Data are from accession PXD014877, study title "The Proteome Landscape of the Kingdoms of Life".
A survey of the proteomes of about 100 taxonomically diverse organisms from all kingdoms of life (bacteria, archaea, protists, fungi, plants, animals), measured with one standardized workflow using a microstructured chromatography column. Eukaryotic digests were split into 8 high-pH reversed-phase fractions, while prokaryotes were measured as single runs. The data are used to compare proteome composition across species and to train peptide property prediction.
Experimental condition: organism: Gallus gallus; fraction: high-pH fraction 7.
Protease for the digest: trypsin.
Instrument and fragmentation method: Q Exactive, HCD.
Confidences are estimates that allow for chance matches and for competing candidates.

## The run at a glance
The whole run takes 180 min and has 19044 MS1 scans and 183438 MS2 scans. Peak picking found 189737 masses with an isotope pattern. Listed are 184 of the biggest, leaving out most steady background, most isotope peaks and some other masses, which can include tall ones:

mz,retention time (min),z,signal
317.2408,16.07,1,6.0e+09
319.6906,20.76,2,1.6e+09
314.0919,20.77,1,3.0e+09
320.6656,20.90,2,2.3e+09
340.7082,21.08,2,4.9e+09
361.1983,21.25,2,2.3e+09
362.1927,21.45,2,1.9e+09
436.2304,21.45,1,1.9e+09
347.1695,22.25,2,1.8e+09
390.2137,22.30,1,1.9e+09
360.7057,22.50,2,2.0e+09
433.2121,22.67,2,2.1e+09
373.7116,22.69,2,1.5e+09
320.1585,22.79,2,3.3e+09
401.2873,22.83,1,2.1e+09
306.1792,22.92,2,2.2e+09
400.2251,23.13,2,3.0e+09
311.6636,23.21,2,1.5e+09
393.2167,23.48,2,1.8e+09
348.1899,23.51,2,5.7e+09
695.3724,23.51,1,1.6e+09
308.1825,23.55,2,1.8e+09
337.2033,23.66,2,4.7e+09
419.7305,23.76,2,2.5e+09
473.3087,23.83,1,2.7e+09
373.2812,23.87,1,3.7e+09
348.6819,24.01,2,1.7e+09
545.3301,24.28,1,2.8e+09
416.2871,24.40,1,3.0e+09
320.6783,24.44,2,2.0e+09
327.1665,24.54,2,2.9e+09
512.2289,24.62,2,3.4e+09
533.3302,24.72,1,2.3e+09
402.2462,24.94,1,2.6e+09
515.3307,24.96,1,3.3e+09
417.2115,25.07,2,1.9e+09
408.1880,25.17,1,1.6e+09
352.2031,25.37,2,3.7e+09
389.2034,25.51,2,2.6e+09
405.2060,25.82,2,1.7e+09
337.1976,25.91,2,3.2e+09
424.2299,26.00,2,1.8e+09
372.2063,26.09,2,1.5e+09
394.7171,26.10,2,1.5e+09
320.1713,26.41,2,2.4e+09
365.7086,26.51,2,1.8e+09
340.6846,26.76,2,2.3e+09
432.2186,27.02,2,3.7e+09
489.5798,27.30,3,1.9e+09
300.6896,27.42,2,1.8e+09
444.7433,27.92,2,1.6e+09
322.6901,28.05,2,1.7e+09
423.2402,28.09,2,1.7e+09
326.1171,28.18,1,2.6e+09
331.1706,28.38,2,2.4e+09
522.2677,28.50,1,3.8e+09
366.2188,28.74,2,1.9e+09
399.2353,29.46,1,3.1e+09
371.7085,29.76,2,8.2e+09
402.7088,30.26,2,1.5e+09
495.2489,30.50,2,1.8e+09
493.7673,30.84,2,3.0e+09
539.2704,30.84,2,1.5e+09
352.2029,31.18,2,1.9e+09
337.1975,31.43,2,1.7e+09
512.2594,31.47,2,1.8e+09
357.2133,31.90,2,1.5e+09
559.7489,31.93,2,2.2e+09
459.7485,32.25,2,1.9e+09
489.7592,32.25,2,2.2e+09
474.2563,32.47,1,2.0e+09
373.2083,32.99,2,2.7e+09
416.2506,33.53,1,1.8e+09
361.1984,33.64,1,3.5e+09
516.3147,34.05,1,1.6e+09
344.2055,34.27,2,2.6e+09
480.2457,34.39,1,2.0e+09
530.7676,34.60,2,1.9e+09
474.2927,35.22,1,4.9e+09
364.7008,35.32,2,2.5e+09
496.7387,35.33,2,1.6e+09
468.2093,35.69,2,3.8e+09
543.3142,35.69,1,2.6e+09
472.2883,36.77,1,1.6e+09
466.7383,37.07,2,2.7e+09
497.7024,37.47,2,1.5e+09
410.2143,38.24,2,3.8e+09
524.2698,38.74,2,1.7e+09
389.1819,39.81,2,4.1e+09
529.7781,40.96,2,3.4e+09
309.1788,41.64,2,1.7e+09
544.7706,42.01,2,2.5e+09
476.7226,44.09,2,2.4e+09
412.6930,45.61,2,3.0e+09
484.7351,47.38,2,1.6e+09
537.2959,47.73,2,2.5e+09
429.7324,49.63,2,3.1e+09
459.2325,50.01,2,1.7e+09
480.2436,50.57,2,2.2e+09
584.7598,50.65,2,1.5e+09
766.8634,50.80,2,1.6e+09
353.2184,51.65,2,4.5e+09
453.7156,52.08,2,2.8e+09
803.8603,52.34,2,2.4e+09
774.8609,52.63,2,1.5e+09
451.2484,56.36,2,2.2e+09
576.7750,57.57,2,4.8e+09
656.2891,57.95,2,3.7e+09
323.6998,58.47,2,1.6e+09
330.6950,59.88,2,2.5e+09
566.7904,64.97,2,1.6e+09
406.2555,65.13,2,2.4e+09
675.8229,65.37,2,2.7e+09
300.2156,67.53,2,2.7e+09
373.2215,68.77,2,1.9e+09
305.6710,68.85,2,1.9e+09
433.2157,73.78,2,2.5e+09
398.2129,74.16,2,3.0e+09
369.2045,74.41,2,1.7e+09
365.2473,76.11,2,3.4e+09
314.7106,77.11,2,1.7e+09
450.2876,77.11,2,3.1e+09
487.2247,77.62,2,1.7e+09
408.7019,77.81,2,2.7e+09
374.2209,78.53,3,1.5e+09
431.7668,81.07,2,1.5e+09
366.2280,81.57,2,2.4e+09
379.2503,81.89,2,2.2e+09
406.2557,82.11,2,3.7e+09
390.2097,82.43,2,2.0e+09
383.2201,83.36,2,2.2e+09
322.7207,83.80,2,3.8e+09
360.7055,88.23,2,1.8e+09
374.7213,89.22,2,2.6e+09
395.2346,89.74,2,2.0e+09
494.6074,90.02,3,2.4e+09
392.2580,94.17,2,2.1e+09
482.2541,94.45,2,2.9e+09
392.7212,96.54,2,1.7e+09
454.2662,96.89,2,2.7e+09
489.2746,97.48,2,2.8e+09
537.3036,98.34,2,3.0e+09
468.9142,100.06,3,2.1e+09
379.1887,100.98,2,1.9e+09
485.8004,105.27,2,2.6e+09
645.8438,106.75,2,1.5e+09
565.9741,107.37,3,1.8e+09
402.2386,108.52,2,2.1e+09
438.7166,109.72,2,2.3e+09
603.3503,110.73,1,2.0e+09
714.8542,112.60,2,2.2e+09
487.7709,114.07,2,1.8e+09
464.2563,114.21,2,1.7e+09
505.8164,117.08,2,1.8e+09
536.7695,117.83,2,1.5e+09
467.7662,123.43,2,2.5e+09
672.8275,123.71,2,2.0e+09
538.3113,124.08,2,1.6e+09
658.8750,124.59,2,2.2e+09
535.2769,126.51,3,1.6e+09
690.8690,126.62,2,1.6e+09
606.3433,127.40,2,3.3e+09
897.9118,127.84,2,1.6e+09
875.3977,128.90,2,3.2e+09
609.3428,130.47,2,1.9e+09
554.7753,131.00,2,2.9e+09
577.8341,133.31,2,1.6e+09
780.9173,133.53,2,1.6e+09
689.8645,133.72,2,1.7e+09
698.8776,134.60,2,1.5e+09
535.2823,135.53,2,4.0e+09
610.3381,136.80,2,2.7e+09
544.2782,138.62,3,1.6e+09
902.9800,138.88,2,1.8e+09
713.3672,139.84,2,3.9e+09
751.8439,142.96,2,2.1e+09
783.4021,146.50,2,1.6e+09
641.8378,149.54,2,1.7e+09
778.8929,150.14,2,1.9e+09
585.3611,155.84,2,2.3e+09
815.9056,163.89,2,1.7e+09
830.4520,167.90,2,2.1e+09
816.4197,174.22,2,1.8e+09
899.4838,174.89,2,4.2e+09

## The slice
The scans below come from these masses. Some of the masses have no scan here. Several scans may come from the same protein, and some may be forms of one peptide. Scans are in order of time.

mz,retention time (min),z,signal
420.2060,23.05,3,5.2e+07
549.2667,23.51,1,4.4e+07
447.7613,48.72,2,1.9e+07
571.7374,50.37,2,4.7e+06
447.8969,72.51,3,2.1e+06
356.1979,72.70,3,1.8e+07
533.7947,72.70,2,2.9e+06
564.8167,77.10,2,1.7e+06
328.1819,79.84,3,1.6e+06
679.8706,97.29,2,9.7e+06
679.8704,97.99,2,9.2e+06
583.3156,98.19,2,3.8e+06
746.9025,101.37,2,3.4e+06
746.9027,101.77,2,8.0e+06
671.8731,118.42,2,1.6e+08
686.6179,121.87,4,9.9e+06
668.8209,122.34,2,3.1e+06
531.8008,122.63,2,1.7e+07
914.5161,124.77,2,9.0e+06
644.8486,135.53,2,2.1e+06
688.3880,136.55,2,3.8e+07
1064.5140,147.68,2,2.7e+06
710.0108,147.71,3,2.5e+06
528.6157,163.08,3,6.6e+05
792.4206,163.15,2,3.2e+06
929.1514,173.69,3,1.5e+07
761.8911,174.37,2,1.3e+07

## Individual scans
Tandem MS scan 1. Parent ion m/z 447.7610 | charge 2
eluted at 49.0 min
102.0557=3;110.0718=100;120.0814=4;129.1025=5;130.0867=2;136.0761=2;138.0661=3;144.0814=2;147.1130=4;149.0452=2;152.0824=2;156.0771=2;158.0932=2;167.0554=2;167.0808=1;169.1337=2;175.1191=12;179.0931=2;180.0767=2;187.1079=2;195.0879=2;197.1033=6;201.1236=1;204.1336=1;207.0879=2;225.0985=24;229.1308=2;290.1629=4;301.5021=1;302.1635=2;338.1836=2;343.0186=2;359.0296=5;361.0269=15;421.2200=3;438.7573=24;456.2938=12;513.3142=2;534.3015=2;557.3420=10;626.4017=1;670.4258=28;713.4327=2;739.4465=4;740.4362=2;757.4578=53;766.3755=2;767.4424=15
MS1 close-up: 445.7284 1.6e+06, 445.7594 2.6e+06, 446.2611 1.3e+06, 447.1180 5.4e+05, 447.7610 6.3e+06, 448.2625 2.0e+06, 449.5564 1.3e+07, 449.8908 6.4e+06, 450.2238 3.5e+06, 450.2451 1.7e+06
Ions assigned:
y1 +R 175.1191
y4 +PLA 456.2938
y5 +T 557.3420
y6 +L 670.4258
y7 +S 757.4578
b2 +HS 225.0985
b3 +L 338.1836
y1-NH3 158.0932
y2-NH3 229.1308
y7-H2O 739.4465
y7-NH3 740.4362
b2-H2O 207.0879
b4-H2O 421.2200
a2 197.1033
p-H2O 2+ 438.7573
SL internal 201.1236
H immonium 110.0718
Best match: HSLTPLAR - 99%

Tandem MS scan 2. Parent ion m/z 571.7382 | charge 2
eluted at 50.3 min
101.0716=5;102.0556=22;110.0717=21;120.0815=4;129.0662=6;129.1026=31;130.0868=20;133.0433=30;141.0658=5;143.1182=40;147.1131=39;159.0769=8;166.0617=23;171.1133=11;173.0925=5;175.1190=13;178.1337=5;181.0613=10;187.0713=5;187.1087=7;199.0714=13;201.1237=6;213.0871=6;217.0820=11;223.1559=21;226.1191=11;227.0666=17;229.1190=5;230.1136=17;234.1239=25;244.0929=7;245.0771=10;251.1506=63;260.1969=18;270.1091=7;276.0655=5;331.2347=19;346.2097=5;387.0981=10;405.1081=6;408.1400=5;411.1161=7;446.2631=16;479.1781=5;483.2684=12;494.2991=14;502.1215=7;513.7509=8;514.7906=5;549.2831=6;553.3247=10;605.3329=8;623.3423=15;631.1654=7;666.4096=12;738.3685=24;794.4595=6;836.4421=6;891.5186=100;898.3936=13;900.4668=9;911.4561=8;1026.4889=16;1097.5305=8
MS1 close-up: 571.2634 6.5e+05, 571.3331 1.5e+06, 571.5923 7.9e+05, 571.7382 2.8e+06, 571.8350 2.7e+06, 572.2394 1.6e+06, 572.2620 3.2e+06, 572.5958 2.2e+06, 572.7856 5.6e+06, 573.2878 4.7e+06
Ions assigned:
y1 +K 147.1131
y2 +L 260.1969
y3 +A 331.2347
y4 +Y 494.2991
y5 +Q[Deamidated] 623.3423
y6 +D 738.3685
y7 +C[Carbamidomethyl] 898.3936
b2 +ED 245.0771
b3 +C[Carbamidomethyl] 405.1081
y1-H2O 129.1026
y1-NH3 130.0868
b2-H2O 227.0666
b3-H2O 387.0981
b4-H2O 502.1215
b5-H2O 631.1654
a1 102.0556
a2 217.0820
DQ[Deamidated]Y internal 408.1400
DQ[Deamidated]YA internal 479.1781
C(cam) immonium 133.0433
Best match: EDC[Carbamidomethyl]DQ[Deamidated]YALK - 99%

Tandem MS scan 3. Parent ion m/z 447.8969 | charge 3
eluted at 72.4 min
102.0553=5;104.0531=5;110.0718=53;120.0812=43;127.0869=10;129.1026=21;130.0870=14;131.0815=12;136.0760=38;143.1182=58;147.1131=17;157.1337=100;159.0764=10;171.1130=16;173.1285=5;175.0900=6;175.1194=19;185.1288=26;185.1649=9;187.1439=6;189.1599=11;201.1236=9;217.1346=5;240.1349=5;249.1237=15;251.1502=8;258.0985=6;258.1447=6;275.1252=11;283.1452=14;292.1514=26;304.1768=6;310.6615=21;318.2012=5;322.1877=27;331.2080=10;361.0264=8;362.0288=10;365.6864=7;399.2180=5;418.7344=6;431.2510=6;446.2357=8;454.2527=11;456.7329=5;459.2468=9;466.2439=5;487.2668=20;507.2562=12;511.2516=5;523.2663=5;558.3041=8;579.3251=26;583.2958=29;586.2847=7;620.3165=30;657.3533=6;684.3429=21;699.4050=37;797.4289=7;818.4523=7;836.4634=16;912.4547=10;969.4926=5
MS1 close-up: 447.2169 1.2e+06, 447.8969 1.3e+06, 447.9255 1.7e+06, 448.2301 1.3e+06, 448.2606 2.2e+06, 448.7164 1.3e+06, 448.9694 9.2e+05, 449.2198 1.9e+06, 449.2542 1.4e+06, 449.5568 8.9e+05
Ions assigned:
y1 +R 175.1194
y4 +HAA 454.2527
y5 +E 583.2958
y5 2+ 292.1514
y6 +T 684.3429
y7 +L 797.4289
y7 2+ 399.2180
y8 +D 912.4547
y8 2+ 456.7329
y9 2+ +T 507.2562
y11 2+ +SA 586.2847
b2 +GL 171.1130
b3 +S 258.1447
y5-H2O 2+ 283.1452
b3-H2O 240.1349
a2 143.1182
E immonium 102.0553
H immonium 110.0718
Best match: GLSATDLTEHAAR - 99%

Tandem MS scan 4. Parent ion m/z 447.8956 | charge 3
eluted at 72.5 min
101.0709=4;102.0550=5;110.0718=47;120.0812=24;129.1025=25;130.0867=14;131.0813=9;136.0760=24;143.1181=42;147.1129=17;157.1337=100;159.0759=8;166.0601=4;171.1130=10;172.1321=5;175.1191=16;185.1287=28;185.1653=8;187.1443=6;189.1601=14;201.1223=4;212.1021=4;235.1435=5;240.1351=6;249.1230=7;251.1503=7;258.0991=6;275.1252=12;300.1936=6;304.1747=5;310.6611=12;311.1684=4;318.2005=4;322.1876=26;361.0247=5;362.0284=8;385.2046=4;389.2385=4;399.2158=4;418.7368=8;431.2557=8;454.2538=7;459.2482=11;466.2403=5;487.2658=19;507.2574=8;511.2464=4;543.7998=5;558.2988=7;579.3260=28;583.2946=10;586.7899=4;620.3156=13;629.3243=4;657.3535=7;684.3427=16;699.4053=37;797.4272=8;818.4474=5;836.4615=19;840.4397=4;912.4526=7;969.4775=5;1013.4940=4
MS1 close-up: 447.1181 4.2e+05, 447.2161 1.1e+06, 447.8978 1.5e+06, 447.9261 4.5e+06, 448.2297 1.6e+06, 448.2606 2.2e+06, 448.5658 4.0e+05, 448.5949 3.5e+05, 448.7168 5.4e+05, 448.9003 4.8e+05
Same precursor as scan 3 and at about the same time. The peaks in common include scan 3's y1, y4, y5, y6, y7, y7 2+, y8 and y9 2+.
Ions assigned:
y1 +R 175.1191
y4 +HAA 454.2538
y5 +E 583.2946
y6 +T 684.3427
y7 +L 797.4272
y7 2+ 399.2158
y8 +D 912.4526
y9 +T 1013.4940
y9 2+ 507.2574
b2 +GL 171.1130
b3-H2O 240.1351
b4-H2O 311.1684
a2 143.1181
E immonium 102.0550
H immonium 110.0718
Best match: GLSATDLTEHAAR - 99%

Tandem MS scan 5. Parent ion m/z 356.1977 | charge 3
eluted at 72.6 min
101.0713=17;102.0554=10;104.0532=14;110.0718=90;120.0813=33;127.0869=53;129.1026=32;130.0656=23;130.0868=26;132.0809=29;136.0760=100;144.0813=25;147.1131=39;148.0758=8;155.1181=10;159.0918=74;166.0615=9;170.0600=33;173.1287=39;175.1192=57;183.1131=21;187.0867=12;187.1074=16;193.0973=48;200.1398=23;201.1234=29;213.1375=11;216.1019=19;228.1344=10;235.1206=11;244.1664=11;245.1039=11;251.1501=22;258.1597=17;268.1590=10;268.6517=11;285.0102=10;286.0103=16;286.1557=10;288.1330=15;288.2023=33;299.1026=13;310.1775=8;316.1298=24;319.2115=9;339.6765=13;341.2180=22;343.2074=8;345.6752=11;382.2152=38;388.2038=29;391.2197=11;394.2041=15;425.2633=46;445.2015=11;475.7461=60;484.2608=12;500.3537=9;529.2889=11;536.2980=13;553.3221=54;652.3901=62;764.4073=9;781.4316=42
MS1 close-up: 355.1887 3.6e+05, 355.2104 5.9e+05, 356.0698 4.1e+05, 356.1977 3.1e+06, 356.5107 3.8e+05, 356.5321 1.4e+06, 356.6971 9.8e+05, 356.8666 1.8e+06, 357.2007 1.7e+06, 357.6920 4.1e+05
Ions assigned:
y1 +R 175.1192
y2 +L 288.2023
y3 +H 425.2633
y3 2+ 213.1375
y4 +Q 553.3221
y5 +V 652.3901
y6 +E 781.4316
y6 2+ 391.2197
y7 2+ +W 484.2608
b2 +VW 286.1557
y4-NH3 536.2980
y4-NH3 2+ 268.6517
y6-NH3 764.4073
y6-H2O 2+ 382.2152
y7-NH3 2+ 475.7461
a2 258.1597
VQ-CO internal 200.1398
VQ internal 228.1344
HL internal 251.1501
WE-CO internal 288.1330
WE internal 316.1298
Q immonium 101.0713
E immonium 102.0554
H immonium 110.0718
W immonium 159.0918
Best match: VWEVQHLR - 99%

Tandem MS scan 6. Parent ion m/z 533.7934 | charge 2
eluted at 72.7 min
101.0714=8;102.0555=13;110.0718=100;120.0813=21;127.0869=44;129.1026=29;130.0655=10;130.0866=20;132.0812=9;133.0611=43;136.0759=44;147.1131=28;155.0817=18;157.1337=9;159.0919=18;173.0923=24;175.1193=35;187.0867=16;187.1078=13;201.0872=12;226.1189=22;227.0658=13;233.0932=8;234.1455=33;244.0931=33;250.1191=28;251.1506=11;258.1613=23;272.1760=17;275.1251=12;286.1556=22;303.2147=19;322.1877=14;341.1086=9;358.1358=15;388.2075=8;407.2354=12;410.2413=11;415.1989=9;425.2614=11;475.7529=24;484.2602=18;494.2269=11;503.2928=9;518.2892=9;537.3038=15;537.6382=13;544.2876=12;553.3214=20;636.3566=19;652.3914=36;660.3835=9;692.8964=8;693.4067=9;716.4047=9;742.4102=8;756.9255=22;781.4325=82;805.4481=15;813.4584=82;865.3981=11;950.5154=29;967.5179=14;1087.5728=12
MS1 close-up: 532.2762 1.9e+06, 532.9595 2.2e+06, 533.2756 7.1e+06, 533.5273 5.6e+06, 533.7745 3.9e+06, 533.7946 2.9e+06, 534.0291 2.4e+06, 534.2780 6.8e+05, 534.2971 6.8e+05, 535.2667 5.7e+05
The same neutral mass as scan 5, at another charge and at about the same time. Recurring here: that scan's b2, y1, y3, y4, y5, y6 and y7 2+.
Ions assigned:
y1 +R 175.1193
y3 +HL 425.2614
y4 +Q 553.3214
y5 +V 652.3914
y6 +E 781.4325
y7 +W 967.5179
y7 2+ 484.2602
b2 +VW 286.1556
b3 +E 415.1989
a2 258.1613
Q immonium 101.0714
E immonium 102.0555
H immonium 110.0718
W immonium 159.0919
Best match: VWEVQHLR - 99%
Probable co-eluting peptide: DQNYPGAIAIHHPNVAEKR, 4+, precursor 533.28. Ions: b2 244.0931, y2 303.2147, b3 358.1358, y4 503.2928, y6 716.4047, y7 813.4584, y8 950.5154, y9 1087.5728

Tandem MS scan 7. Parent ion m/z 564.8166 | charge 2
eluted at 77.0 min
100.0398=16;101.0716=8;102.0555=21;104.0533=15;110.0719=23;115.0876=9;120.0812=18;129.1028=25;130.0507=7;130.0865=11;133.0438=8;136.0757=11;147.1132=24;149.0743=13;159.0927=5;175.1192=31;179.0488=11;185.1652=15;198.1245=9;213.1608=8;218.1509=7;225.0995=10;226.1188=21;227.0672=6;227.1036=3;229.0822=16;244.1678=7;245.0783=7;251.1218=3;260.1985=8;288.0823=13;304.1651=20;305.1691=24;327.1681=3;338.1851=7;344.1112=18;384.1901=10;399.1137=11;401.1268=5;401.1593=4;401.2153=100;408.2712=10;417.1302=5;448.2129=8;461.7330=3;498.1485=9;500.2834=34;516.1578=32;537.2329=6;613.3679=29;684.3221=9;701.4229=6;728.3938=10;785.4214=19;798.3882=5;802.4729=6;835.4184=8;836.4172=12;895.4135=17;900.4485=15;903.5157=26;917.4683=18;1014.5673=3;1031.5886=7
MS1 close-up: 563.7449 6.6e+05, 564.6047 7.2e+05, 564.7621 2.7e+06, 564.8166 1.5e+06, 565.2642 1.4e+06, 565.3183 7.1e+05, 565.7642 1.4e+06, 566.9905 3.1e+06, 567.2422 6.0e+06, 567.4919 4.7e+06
Ions assigned:
y1 +K 147.1132
y2 +A 218.1509
y6 701.4229
y7 +T 802.4729
y8 +T 903.5157
y9 +Q 1031.5886
b2 +PQ 226.1188
b3 +T 327.1681
b7 798.3882
y1-H2O 129.1028
y1-NH3 130.0865
a2 198.1245
Q immonium 101.0716
E immonium 102.0555
Best match: PQTTLEQLAK - 90%

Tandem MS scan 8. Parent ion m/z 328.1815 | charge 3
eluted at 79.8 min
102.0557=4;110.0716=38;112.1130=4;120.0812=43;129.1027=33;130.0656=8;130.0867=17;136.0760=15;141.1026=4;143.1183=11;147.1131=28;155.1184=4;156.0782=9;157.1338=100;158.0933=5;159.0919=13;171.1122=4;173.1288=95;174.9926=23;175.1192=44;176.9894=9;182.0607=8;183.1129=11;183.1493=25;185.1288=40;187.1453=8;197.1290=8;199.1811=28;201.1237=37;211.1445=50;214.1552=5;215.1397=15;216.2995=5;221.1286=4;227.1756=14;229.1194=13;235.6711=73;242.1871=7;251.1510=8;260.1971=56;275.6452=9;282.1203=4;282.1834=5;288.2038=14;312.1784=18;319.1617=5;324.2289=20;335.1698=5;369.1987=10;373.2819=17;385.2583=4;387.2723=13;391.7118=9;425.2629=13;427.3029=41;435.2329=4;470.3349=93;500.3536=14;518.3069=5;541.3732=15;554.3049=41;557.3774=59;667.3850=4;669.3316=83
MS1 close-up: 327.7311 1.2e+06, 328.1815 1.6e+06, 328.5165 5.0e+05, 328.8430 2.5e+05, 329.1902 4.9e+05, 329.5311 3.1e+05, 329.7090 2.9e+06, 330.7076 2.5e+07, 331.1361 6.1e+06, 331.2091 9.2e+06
Ions assigned: no assignments
Best match: unassigned

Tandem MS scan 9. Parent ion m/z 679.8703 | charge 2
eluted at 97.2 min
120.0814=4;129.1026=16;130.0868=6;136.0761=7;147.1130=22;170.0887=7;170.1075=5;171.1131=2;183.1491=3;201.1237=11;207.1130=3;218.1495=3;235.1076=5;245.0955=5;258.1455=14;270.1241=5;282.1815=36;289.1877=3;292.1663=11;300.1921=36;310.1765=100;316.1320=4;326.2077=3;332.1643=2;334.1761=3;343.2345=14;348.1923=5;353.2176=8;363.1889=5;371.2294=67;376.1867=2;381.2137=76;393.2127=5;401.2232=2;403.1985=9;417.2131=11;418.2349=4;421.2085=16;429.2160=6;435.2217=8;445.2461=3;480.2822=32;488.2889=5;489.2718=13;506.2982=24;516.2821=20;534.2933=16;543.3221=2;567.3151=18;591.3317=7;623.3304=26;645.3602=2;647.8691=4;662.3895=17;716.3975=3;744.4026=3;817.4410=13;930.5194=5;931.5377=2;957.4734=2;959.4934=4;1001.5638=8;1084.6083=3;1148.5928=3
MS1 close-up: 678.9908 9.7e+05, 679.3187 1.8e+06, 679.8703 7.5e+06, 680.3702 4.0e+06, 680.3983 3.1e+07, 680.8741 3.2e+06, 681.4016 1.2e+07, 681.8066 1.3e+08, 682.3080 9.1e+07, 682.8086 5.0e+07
Ions assigned:
y1 +K 147.1130
y2 +A 218.1495
y3 +A 289.1877
y6 +ENL 645.3602
y7 +A 716.3975
y8 +T 817.4410
y9 +I 930.5194
y10 +A 1001.5638
y11 +M[Oxidation] 1148.5928
y12 2+ +P 623.3304
b4 429.2160
b9 957.4734
y1-H2O 129.1026
y1-NH3 130.0868
y2-NH3 201.1237
y11-CH4SO 1084.6083
y12-CH4SO 2+ 591.3317
a2 183.1491
a4 401.2232
p-CH4SO 2+ 647.8691
Best match: IPM[Oxidation]AITAENLAAK - 90%

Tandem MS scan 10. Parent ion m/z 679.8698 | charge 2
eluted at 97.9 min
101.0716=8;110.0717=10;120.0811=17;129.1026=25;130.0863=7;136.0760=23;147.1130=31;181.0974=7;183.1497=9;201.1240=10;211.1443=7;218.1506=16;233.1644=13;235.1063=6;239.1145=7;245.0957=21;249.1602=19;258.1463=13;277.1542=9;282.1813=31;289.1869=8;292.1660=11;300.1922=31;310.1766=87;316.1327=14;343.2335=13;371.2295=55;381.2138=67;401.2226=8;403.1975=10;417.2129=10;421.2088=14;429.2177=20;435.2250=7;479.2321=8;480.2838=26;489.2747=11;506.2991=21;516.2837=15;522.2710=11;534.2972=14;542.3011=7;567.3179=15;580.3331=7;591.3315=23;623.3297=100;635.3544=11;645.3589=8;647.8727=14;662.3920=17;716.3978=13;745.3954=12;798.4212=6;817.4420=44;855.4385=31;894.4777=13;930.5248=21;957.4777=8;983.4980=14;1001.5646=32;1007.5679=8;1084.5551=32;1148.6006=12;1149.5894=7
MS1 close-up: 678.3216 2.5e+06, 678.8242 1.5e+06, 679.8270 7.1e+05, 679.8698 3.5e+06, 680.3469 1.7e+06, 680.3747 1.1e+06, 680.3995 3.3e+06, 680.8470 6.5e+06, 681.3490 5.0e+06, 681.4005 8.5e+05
The same precursor as scan 9. The peaks in common include that scan's y3, y6, y7, y8, y9, y10, y11 and y12 2+.
Ions assigned:
y1 +K 147.1130
y2 +A 218.1506
y3 +A 289.1869
y6 +ENL 645.3589
y7 +A 716.3978
y8 +T 817.4420
y9 +I 930.5248
y10 +A 1001.5646
y11 +M[Oxidation] 1148.6006
y12 2+ +P 623.3297
b2 +IP 211.1443
b4 +M[Oxidation]A 429.2177
b5 +I 542.3011
b9 957.4777
y1-H2O 129.1026
y1-NH3 130.0863
y2-NH3 201.1240
y12-CH4SO 2+ 591.3315
a2 183.1497
a4 401.2226
p-CH4SO 2+ 647.8727
PM[Oxidation]A internal 316.1327
Best match: IPM[Oxidation]AITAENLAAK - 99%

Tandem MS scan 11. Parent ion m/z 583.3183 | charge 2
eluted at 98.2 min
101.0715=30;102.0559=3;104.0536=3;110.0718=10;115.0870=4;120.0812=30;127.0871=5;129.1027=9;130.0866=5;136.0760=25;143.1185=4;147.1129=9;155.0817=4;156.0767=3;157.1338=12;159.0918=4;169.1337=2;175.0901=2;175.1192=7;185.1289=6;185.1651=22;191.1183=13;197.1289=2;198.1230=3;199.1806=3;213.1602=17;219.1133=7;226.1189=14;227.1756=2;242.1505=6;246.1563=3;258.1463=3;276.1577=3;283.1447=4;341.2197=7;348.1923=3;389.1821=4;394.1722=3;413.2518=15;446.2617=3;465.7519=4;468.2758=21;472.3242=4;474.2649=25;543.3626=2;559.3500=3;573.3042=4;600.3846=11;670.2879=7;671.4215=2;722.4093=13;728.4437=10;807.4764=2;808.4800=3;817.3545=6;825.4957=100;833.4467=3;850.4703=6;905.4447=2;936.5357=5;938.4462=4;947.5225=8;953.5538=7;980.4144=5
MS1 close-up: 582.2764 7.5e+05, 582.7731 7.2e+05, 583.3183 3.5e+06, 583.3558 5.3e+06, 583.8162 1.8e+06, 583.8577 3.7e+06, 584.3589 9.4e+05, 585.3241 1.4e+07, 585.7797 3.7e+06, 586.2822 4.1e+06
Ions assigned:
y1 +K 147.1129
y2 +E 276.1577
y4 +AV 446.2617
y5 +L 559.3500
y6 +Y 722.4093
y7 +Q 850.4703
y8 +P 947.5225
y8 2+ 474.2649
b2 +FA 219.1133
y1-H2O 129.1027
y1-NH3 130.0866
y2-H2O 258.1463
y7-NH3 833.4467
y8-NH3 2+ 465.7519
a2 191.1183
YLA internal 348.1923
PQY internal 389.1821
PQYLA internal 573.3042
Q immonium 101.0715
E immonium 102.0559
F immonium 120.0812
Y immonium 136.0760
Best match: FAPQYLAVEK - 99%

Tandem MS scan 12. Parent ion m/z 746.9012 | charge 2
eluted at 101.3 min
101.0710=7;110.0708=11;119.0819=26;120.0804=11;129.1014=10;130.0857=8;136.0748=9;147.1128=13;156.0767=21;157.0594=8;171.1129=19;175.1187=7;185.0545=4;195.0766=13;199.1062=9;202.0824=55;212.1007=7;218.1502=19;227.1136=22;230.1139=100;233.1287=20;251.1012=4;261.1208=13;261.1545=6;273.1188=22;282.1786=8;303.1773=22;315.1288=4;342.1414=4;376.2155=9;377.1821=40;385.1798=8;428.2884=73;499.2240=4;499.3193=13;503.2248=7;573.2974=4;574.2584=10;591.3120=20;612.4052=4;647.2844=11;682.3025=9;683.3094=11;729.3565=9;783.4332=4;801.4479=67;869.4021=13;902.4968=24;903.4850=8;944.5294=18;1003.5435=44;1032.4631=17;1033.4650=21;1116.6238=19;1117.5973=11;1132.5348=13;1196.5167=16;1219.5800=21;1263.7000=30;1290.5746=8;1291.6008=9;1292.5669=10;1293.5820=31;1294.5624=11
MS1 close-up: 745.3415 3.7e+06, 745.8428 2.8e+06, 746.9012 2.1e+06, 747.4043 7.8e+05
Ions assigned:
y1 +K 147.1128
y3 +TQ 376.2155
y7 801.4479
y9 +TT 1003.5435
y10 +L 1116.6238
y11 +F 1263.7000
b2 +TQ 230.1139
b3 +F 377.1821
b5 +LT 591.3120
b8 +TPI 902.4968
b10 +SQ 1117.5973
y1-H2O 129.1014
y1-NH3 130.0857
y7-H2O 783.4332
b2-H2O 212.1007
b5-H2O 573.2974
Q immonium 101.0710
F immonium 120.0804
Best match: TQFLTTPISQTQK - 99%

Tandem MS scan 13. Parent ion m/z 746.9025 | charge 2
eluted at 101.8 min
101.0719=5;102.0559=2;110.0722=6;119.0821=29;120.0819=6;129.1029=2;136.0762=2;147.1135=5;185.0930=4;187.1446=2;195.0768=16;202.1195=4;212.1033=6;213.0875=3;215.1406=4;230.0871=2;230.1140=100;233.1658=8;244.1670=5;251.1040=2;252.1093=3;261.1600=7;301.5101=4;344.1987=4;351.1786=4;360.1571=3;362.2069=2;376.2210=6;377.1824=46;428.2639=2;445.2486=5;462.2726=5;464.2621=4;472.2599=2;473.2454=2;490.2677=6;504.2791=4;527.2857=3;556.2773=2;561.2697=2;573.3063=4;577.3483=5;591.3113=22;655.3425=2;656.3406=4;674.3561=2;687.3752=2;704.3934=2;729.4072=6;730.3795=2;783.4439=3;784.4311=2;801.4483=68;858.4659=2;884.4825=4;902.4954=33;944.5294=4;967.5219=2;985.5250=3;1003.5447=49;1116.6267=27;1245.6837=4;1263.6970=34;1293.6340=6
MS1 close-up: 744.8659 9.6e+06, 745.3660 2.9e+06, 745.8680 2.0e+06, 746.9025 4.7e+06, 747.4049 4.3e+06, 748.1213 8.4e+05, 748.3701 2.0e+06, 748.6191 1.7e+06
Same precursor as scan 12. The peaks in common include that scan's b5, b8, y1, y3, y7, y9, y10 and y11.
Ions assigned:
y1 +K 147.1135
y3 +TQ 376.2210
y4 +Q 504.2791
y6 +IS 704.3934
y7 +P 801.4483
y9 +TT 1003.5447
y10 +L 1116.6267
y11 +F 1263.6970
b2 +TQ 230.1140
b3 +F 377.1824
b4 +L 490.2677
b5 +T 591.3113
b8 +TPI 902.4954
y1-H2O 129.1029
y6-NH3 687.3752
y7-H2O 783.4439
y9-H2O 985.5250
y11-H2O 1245.6837
b2-H2O 212.1033
b2-NH3 213.0875
b3-NH3 360.1571
b4-H2O 472.2599
b4-NH3 473.2454
b5-H2O 573.3063
b6-H2O 674.3561
b8-H2O 884.4825
a2 202.1195
a4 462.2726
LT-CO internal 187.1446
LT internal 215.1406
FL-CO internal 233.1658
FL internal 261.1600
FLT-H2O internal 344.1987
FLT internal 362.2069
PISQT internal 527.2857
PISQTQ internal 655.3425
Q immonium 101.0719
F immonium 120.0819
Best match: TQFLTTPISQTQK - 99%

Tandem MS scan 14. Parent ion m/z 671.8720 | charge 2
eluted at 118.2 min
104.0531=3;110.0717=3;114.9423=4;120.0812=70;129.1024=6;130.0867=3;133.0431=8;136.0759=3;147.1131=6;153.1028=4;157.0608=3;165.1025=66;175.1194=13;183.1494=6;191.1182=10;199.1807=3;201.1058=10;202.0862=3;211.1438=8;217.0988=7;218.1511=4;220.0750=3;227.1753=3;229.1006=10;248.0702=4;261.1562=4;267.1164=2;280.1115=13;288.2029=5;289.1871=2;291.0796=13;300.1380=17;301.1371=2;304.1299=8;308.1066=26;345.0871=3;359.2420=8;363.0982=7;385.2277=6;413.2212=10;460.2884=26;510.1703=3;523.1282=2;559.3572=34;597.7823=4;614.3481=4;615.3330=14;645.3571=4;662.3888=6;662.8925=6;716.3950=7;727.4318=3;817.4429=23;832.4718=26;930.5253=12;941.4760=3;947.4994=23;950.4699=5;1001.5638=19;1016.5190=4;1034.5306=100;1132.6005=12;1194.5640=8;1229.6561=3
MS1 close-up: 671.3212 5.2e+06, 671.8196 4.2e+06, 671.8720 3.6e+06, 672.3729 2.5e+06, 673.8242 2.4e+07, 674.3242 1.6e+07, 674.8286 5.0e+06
Compared with scan 10, the neutral mass is about 16.00 Da lighter. Recurring here: scan 10's y1, y2, y3, y6, y7, y8, y9 and y10. Moved by the same mass, divided by the ion's charge: that scan's b4 to 413.2212, b9 to 941.4760, y11 to 1132.6005, y12 2+ to 615.3330.
Ions assigned:
y1 +K 147.1131
y2 +A 218.1511
y3 +A 289.1871
y6 +ENL 645.3571
y7 +A 716.3950
y8 +T 817.4429
y9 +I 930.5253
y10 +A 1001.5638
y11 +M 1132.6005
y12 +P 1229.6561
y12 2+ 615.3330
b2 +IP 211.1438
b4 +MA 413.2212
b9 941.4760
y1-H2O 129.1024
y1-NH3 130.0867
a2 183.1494
a4 385.2277
M immonium 104.0531
Best match: IPMAITAENLAAK - 99%
Probable co-eluting peptide: FC[Carbamidomethyl]SDC[Carbamidomethyl]IVTALR, 2+, precursor 671.32. Ions: y1 175.1194, y2 288.2029, b2 308.1066, y3 359.2420, y4 460.2884, y5 559.3572, y7 832.4718, y8 947.4994, y9 1034.5306, y10 1194.5640

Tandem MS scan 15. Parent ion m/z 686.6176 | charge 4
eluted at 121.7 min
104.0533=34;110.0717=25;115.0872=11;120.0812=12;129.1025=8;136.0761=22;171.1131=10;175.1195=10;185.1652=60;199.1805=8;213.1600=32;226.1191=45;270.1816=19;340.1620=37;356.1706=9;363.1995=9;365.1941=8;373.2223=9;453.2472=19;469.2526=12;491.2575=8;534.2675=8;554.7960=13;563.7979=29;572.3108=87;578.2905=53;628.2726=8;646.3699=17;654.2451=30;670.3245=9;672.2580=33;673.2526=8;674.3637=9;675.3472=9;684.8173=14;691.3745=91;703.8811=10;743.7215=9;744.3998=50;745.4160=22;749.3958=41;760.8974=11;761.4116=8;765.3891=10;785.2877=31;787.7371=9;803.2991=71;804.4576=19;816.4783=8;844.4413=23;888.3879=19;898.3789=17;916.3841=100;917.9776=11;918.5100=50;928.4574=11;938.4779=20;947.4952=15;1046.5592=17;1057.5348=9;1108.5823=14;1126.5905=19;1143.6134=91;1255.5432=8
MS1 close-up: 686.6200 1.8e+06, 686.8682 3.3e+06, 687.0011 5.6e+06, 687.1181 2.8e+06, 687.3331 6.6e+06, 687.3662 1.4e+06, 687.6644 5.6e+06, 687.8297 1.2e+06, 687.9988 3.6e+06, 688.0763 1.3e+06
Ions assigned:
y1 +R 175.1195
y6 534.2675
y8 +PL 744.3998
y10 +GH 938.4779
y12 +AV 1108.5823
y12 2+ 554.7960
y16 2+ 703.8811
y17 2+ +N 760.8974
y20 2+ +TNV 917.9776
y23 3+ +PEK[Carbamidomethyl] 749.3958
y24 3+ +D 787.7371
y26 3+ +GL 844.4413
b2 +VL 213.1600
b3 +G 270.1816
a2 185.1652
AVGH internal 365.1941
H immonium 110.0717
Best match: VLGLDPEK[Carbamidomethyl]TNVNGGAIAVGHPLGASGSR - 35%

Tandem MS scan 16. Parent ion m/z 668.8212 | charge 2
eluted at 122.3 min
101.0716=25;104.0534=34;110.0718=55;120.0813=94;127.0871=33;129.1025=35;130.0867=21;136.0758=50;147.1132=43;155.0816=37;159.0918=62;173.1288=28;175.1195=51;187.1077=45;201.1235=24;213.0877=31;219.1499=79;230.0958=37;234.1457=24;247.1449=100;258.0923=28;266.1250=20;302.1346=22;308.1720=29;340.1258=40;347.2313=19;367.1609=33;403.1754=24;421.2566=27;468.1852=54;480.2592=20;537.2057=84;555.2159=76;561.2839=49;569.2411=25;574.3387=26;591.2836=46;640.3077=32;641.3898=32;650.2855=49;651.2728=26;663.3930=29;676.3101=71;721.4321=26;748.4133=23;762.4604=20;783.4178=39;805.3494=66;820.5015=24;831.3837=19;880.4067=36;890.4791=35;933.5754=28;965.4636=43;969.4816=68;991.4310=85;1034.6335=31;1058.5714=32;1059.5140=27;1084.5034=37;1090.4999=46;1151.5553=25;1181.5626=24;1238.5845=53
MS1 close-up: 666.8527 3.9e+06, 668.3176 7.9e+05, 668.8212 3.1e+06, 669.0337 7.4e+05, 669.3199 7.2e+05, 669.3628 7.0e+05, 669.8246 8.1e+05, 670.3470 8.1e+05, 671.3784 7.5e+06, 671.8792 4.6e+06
Ions assigned:
y1 +R 175.1195
y5 561.2839
y6 +D 676.3101
y7 +E 805.3494
y7 2+ 403.1754
y8 +W 991.4310
y9 +V 1090.4999
b2 +VF 247.1449
a2 219.1499
M immonium 104.0534
F immonium 120.0813
W immonium 159.0918
Best match: VFVWEDGTPMR - 95%

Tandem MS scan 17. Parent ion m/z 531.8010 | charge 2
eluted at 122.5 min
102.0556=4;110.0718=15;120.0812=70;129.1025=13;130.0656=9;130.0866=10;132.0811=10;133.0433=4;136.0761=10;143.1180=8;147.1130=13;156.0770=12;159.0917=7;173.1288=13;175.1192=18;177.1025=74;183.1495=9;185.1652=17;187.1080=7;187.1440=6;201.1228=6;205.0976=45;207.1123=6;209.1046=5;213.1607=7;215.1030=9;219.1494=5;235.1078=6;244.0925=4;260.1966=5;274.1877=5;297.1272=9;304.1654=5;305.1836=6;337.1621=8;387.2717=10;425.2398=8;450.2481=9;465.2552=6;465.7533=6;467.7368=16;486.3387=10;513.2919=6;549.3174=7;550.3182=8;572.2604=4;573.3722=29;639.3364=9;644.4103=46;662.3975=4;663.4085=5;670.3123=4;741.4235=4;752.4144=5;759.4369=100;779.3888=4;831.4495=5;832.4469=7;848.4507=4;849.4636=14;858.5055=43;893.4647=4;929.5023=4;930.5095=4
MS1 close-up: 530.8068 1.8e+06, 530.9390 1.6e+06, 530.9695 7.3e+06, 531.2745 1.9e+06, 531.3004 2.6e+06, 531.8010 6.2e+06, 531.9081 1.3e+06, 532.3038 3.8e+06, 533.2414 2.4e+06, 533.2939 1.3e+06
Ions assigned:
y1 +R 175.1192
y2 +V 274.1877
y3 +L 387.2717
y4 +V 486.3387
y5 +S 573.3722
y6 +A 644.4103
y7 +D 759.4369
y8 +V 858.5055
b2 +GF 205.0976
b3 +V 304.1654
y7-H2O 741.4235
a2 177.1025
VL-CO internal 185.1652
SV internal 187.1080
VL internal 213.1607
VD internal 215.1030
F immonium 120.0812
Best match: GFVDASVLVR - 99%
Probable co-eluting peptide: AHQLVLPPC[Carbamidomethyl]DVVIK, 3+, precursor 530.30. Ions: y1 147.1130, b2 209.1046, y2 260.1966, b3 337.1621, b4 450.2481, b5 549.3174, b6 662.3975

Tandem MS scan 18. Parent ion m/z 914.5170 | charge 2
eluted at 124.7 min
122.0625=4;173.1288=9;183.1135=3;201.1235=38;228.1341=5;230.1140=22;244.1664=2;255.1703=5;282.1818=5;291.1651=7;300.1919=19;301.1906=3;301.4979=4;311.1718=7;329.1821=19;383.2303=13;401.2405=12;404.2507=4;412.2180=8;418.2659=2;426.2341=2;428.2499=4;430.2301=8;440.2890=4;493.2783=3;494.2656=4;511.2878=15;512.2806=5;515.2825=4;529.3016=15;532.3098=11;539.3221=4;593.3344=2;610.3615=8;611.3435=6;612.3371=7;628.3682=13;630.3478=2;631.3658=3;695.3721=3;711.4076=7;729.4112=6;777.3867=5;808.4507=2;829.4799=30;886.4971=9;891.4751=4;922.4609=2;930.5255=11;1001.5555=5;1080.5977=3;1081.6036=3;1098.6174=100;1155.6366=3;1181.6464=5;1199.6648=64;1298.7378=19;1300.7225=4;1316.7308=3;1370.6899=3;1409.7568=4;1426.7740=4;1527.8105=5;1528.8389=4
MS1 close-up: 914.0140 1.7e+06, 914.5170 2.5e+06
Ions assigned:
y3 +SGK 291.1651
y4 +L 404.2507
y5 +Q 532.3098
y8 +PTV 829.4799
y9 +T 930.5255
y10 +A 1001.5555
y11 +P 1098.6174
y12 +T 1199.6648
y13 +V 1298.7378
y14 +Q 1426.7740
b2 +SL 201.1235
b3 +V 300.1919
b4 +T 401.2405
b5 +Q 529.3016
b6 +V 628.3682
b7 +T 729.4112
y5-NH3 515.2825
y11-H2O 1080.5977
y12-H2O 1181.6464
y14-NH3 1409.7568
b2-H2O 183.1135
b3-H2O 282.1818
b4-H2O 383.2303
b5-H2O 511.2878
b6-H2O 610.3615
b6-NH3 611.3435
b7-H2O 711.4076
b8-H2O 808.4507
a2 173.1288
QV internal 228.1341
TQ internal 230.1140
VTQ-H2O internal 311.1718
VTQ internal 329.1821
QVTP internal 426.2341
VTQV internal 428.2499
TQVT internal 430.2301
PTVQL internal 539.3221
y11-H2O isotope 1081.6036
Best match: SLVTQVTPATPTVQLSGK isolated at M+1 - 99%

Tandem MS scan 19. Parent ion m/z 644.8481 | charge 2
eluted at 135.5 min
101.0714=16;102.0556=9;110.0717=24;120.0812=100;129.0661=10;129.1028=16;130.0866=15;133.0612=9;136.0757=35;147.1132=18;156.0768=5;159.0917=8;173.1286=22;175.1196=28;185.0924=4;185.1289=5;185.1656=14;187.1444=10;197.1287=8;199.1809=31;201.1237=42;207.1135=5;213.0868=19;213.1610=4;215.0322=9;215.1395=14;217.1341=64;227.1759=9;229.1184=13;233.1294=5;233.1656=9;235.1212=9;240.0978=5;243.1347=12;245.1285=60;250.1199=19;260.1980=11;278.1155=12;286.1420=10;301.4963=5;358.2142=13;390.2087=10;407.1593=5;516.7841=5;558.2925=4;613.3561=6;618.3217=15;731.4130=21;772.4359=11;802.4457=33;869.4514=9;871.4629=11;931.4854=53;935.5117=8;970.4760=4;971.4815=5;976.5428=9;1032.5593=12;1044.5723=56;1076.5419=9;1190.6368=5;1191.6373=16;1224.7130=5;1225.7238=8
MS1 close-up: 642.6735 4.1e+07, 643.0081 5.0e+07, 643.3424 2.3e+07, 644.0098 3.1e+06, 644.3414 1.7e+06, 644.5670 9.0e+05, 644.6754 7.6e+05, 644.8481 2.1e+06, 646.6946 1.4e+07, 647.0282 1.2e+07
Ions assigned:
y1 +R 175.1196
y5 618.3217
y6 +L 731.4130
y7 +A 802.4457
y8 +E 931.4854
y9 +I 1044.5723
y10 +F 1191.6373
b2 +PF 245.1285
b3 +I 358.2142
b5 +EA 558.2925
a2 217.1341
SI-CO internal 173.1286
AL internal 185.1289
SI internal 201.1237
IE-CO internal 215.1395
IE internal 243.1347
E immonium 102.0556
F immonium 120.0812
Best match: PFIEALNSIER - 99%

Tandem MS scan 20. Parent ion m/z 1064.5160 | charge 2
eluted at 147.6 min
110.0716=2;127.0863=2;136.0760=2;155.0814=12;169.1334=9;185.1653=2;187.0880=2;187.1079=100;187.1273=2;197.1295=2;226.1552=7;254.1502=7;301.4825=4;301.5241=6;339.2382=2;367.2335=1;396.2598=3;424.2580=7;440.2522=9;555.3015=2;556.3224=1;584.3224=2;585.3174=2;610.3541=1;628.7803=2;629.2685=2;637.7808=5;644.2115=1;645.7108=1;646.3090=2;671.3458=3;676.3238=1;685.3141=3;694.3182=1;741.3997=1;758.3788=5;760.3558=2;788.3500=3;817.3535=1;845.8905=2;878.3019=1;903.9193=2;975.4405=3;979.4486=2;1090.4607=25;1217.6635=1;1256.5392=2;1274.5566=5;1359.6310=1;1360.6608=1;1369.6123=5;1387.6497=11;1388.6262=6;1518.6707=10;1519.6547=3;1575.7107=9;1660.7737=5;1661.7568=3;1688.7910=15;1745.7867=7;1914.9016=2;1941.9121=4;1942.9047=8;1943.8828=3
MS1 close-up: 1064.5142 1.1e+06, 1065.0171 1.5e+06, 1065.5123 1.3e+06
Ions assigned:
y2 +PA 187.1079
y5 +GPV 440.2522
y7 +GI 610.3541
y8 +M 741.3997
b5 584.3224
b6 +S 671.3458
b7 +S 758.3788
b9 +GC[Carbamidomethyl] 975.4405
b10 +D 1090.4607
b12 +PS 1274.5566
b12 2+ 637.7808
b13 +I 1387.6497
b13 2+ 694.3182
b14 +M 1518.6707
b15 +G 1575.7107
b15 2+ 788.3500
b16 +I 1688.7910
b17 +G 1745.7867
b19 +PV 1941.9121
b12-H2O 1256.5392
b12-H2O 2+ 628.7803
b13-H2O 1369.6123
b13-H2O 2+ 685.3141
a2 185.1653
a5 556.3224
a13 1359.6310
a16 1660.7737
GP-CO internal 127.0863
GP internal 155.0814
PV-CO internal 169.1334
PV internal 197.1295
GPV internal 254.1502
IGPV internal 367.2335
H immonium 110.0716
Y immonium 136.0760
b19 isotope 1942.9047
Best match: IVAYHSSGC[Carbamidomethyl]DPSIMGIGPVPA - 99%

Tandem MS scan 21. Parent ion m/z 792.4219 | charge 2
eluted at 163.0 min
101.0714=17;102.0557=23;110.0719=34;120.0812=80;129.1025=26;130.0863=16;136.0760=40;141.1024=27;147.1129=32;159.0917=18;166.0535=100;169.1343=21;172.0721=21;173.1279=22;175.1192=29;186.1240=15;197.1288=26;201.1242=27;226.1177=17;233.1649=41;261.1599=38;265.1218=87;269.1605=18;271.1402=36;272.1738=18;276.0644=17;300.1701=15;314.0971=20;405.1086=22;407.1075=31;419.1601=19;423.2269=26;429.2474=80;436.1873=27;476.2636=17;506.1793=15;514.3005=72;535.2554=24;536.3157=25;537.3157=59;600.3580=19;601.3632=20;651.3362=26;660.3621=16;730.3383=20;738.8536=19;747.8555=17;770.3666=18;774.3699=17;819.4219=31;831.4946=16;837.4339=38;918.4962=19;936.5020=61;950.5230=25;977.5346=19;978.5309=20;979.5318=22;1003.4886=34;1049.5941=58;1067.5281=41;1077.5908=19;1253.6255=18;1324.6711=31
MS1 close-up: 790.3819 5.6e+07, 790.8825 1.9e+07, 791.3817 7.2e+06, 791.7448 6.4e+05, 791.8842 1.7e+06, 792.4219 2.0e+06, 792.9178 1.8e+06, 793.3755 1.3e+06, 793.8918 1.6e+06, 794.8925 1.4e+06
Ions assigned:
y1 +M[Oxidation] 166.0535
y2 +V 265.1218
y4 +GN 436.1873
y5 +V 535.2554
b2 +VP 197.1288
b4 +PE 423.2269
b8 837.4339
b9 +V 936.5020
b10 +I 1049.5941
y2-CH4SO 201.1242
y4-NH3 419.1601
b8-H2O 819.4219
b9-H2O 918.4962
a2 169.1343
VGN internal 271.1402
PPEVID internal 651.3362
E immonium 102.0557
Best match: VPPEVIDSVIVGNVM[Oxidation] - 99%

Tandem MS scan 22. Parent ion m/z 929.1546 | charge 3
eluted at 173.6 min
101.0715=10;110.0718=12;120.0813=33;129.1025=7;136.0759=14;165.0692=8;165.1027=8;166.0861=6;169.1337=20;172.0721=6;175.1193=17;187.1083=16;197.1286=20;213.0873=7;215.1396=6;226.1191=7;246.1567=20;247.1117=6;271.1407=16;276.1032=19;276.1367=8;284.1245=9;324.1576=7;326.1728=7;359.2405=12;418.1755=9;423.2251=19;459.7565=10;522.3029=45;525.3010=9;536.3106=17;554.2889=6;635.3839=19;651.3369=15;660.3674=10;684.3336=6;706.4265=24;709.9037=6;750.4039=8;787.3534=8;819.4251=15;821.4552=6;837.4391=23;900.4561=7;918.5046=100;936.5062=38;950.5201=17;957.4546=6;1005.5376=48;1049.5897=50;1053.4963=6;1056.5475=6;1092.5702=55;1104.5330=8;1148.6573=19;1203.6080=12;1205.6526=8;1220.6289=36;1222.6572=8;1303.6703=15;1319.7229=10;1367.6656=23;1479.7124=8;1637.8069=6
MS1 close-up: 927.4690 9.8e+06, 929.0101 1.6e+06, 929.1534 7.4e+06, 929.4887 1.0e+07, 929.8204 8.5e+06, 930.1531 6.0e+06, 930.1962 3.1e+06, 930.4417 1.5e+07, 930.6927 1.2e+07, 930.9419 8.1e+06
Compared with scan 21, this peptide measures about 1201.61 Da heavier. Shared peaks include scan 21's b2, b4, b8, b9 and b10. Moved by the same mass: that scan's y1 to 1367.6656 (y12 here), y4 to 1637.8069 (y15 here).
Ions assigned:
y1 +R 175.1193
y2 +A 246.1567
y3 +I 359.2405
y4 +Y 522.3029
y6 +AI 706.4265
y7 +D 821.4552
y8 +P 918.5046
y8 2+ 459.7565
y9 +S 1005.5376
y10 +S 1092.5702
y11 +Q 1220.6289
y12 +M[Oxidation] 1367.6656
y12 2+ 684.3336
y15 +GNV 1637.8069
b2 +VP 197.1286
b4 +PE 423.2251
b6 +VI 635.3839
b7 +D 750.4039
b8 +S 837.4391
b9 +V 936.5062
b10 +I 1049.5897
b11 +V 1148.6573
b13 +GN 1319.7229
y11-NH3 1203.6080
y12-CH4SO 1303.6703
b8-H2O 819.4251
a2 169.1337
GN internal 172.0721
SV internal 187.1083
PD internal 213.0873
VM[Oxidation] internal 247.1117
VGN internal 271.1407
M[Oxidation]Q internal 276.1032
PDA internal 284.1245
PPE internal 324.1576
PEV internal 326.1728
GNVM[Oxidation] internal 418.1755
PPEVI internal 536.3106
PPEVID internal 651.3369
Q immonium 101.0715
Y immonium 136.0759
Best match: VPPEVIDSVIVGNVM[Oxidation]QSSPDAIYIAR - 98%

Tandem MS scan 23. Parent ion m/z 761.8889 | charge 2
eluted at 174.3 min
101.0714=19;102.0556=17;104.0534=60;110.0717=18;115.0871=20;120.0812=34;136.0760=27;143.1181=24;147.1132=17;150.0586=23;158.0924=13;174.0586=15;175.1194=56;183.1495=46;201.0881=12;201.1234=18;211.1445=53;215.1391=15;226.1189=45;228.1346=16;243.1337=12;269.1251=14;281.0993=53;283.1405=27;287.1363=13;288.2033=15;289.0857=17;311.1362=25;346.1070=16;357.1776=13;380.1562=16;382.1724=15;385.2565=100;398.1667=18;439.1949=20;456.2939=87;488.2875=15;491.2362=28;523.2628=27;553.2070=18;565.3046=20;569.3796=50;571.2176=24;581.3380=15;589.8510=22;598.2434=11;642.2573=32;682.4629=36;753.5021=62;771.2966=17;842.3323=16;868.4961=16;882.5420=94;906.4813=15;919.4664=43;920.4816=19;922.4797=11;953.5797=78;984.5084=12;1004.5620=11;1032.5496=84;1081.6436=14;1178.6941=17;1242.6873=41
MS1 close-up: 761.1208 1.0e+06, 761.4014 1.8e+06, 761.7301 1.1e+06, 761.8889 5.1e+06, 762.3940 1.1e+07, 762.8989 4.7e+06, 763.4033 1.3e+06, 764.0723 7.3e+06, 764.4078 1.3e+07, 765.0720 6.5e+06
Ions assigned:
y1 +M 150.0586
y2 +M 281.0993
y4 +PL 491.2362
b3 +NAT 287.1363
b5 +VH 523.2628
b9 919.4664
b10 +L 1032.5496
b11 2+ +P 565.3046
b12 +L 1242.6873
b3-H2O 269.1251
a2 158.0924
E immonium 102.0556
M immonium 104.0534
H immonium 110.0717
Best match: NATVHPGLELPLMM - 99%

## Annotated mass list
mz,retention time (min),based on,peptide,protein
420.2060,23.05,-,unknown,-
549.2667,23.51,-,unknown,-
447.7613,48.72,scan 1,HSLTPLAR,ACAA2
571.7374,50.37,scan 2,EDC[Carbamidomethyl]DQ[Deamidated]YALK,ACAA2
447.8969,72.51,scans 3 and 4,GLSATDLTEHAAR,ACAA2
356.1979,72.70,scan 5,VWEVQHLR,EP400
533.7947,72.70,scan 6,VWEVQHLR,EP400
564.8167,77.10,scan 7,PQTTLEQLAK,ACAA2
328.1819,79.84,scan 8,unknown,-
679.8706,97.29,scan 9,IPM[Oxidation]AITAENLAAK,ACAA2
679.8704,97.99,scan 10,IPM[Oxidation]AITAENLAAK,ACAA2
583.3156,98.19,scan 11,FAPQYLAVEK,ACAA2
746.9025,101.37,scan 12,TQFLTTPISQTQK,EP400
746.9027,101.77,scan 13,TQFLTTPISQTQK,EP400
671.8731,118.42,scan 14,IPMAITAENLAAK,ACAA2
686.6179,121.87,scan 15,VLGLDPEK[Carbamidomethyl]TNVNGGAIAVGHPLGASGSR (only a guess),"ACAA2, if the peptide is right"
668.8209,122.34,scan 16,VFVWEDGTPMR,TERF2IP
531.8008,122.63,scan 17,GFVDASVLVR,EP400
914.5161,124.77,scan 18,SLVTQVTPATPTVQLSGK isolated at M+1,EP400
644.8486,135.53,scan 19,PFIEALNSIER,EP400
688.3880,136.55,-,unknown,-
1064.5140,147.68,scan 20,IVAYHSSGC[Carbamidomethyl]DPSIMGIGPVPA,ACAA2
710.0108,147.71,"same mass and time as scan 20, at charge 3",IVAYHSSGC[Carbamidomethyl]DPSIMGIGPVPA,ACAA2
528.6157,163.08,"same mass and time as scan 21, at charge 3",VPPEVIDSVIVGNVM[Oxidation],ACAA2
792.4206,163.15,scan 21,VPPEVIDSVIVGNVM[Oxidation],ACAA2
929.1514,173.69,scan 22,VPPEVIDSVIVGNVM[Oxidation]QSSPDAIYIAR,ACAA2
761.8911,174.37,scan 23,NATVHPGLELPLMM,PRPSAP1

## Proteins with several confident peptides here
- Scans 1, 2, 3, 4, 7, 9, 10, 11, 14, 20, 21 and 22: 9 peptides of Acetyl-CoA acyltransferase 2 (ACAA2, A0A8V0Y9E4). These scans cover residues 52-64, 72-97, 185-197, 203-211, 251-260, 297-325 and 349-358 of its 422 residues. Scan 15 may belong here too.
- Scans 5, 6, 12, 13, 17, 18 and 19: 5 peptides of E1A binding protein p400 (EP400, A0A8V0ZHD2). These scans cover residues 168-177, 2025-2035, 2118-2125, 2645-2662 and 2915-2927 of its 3055 residues.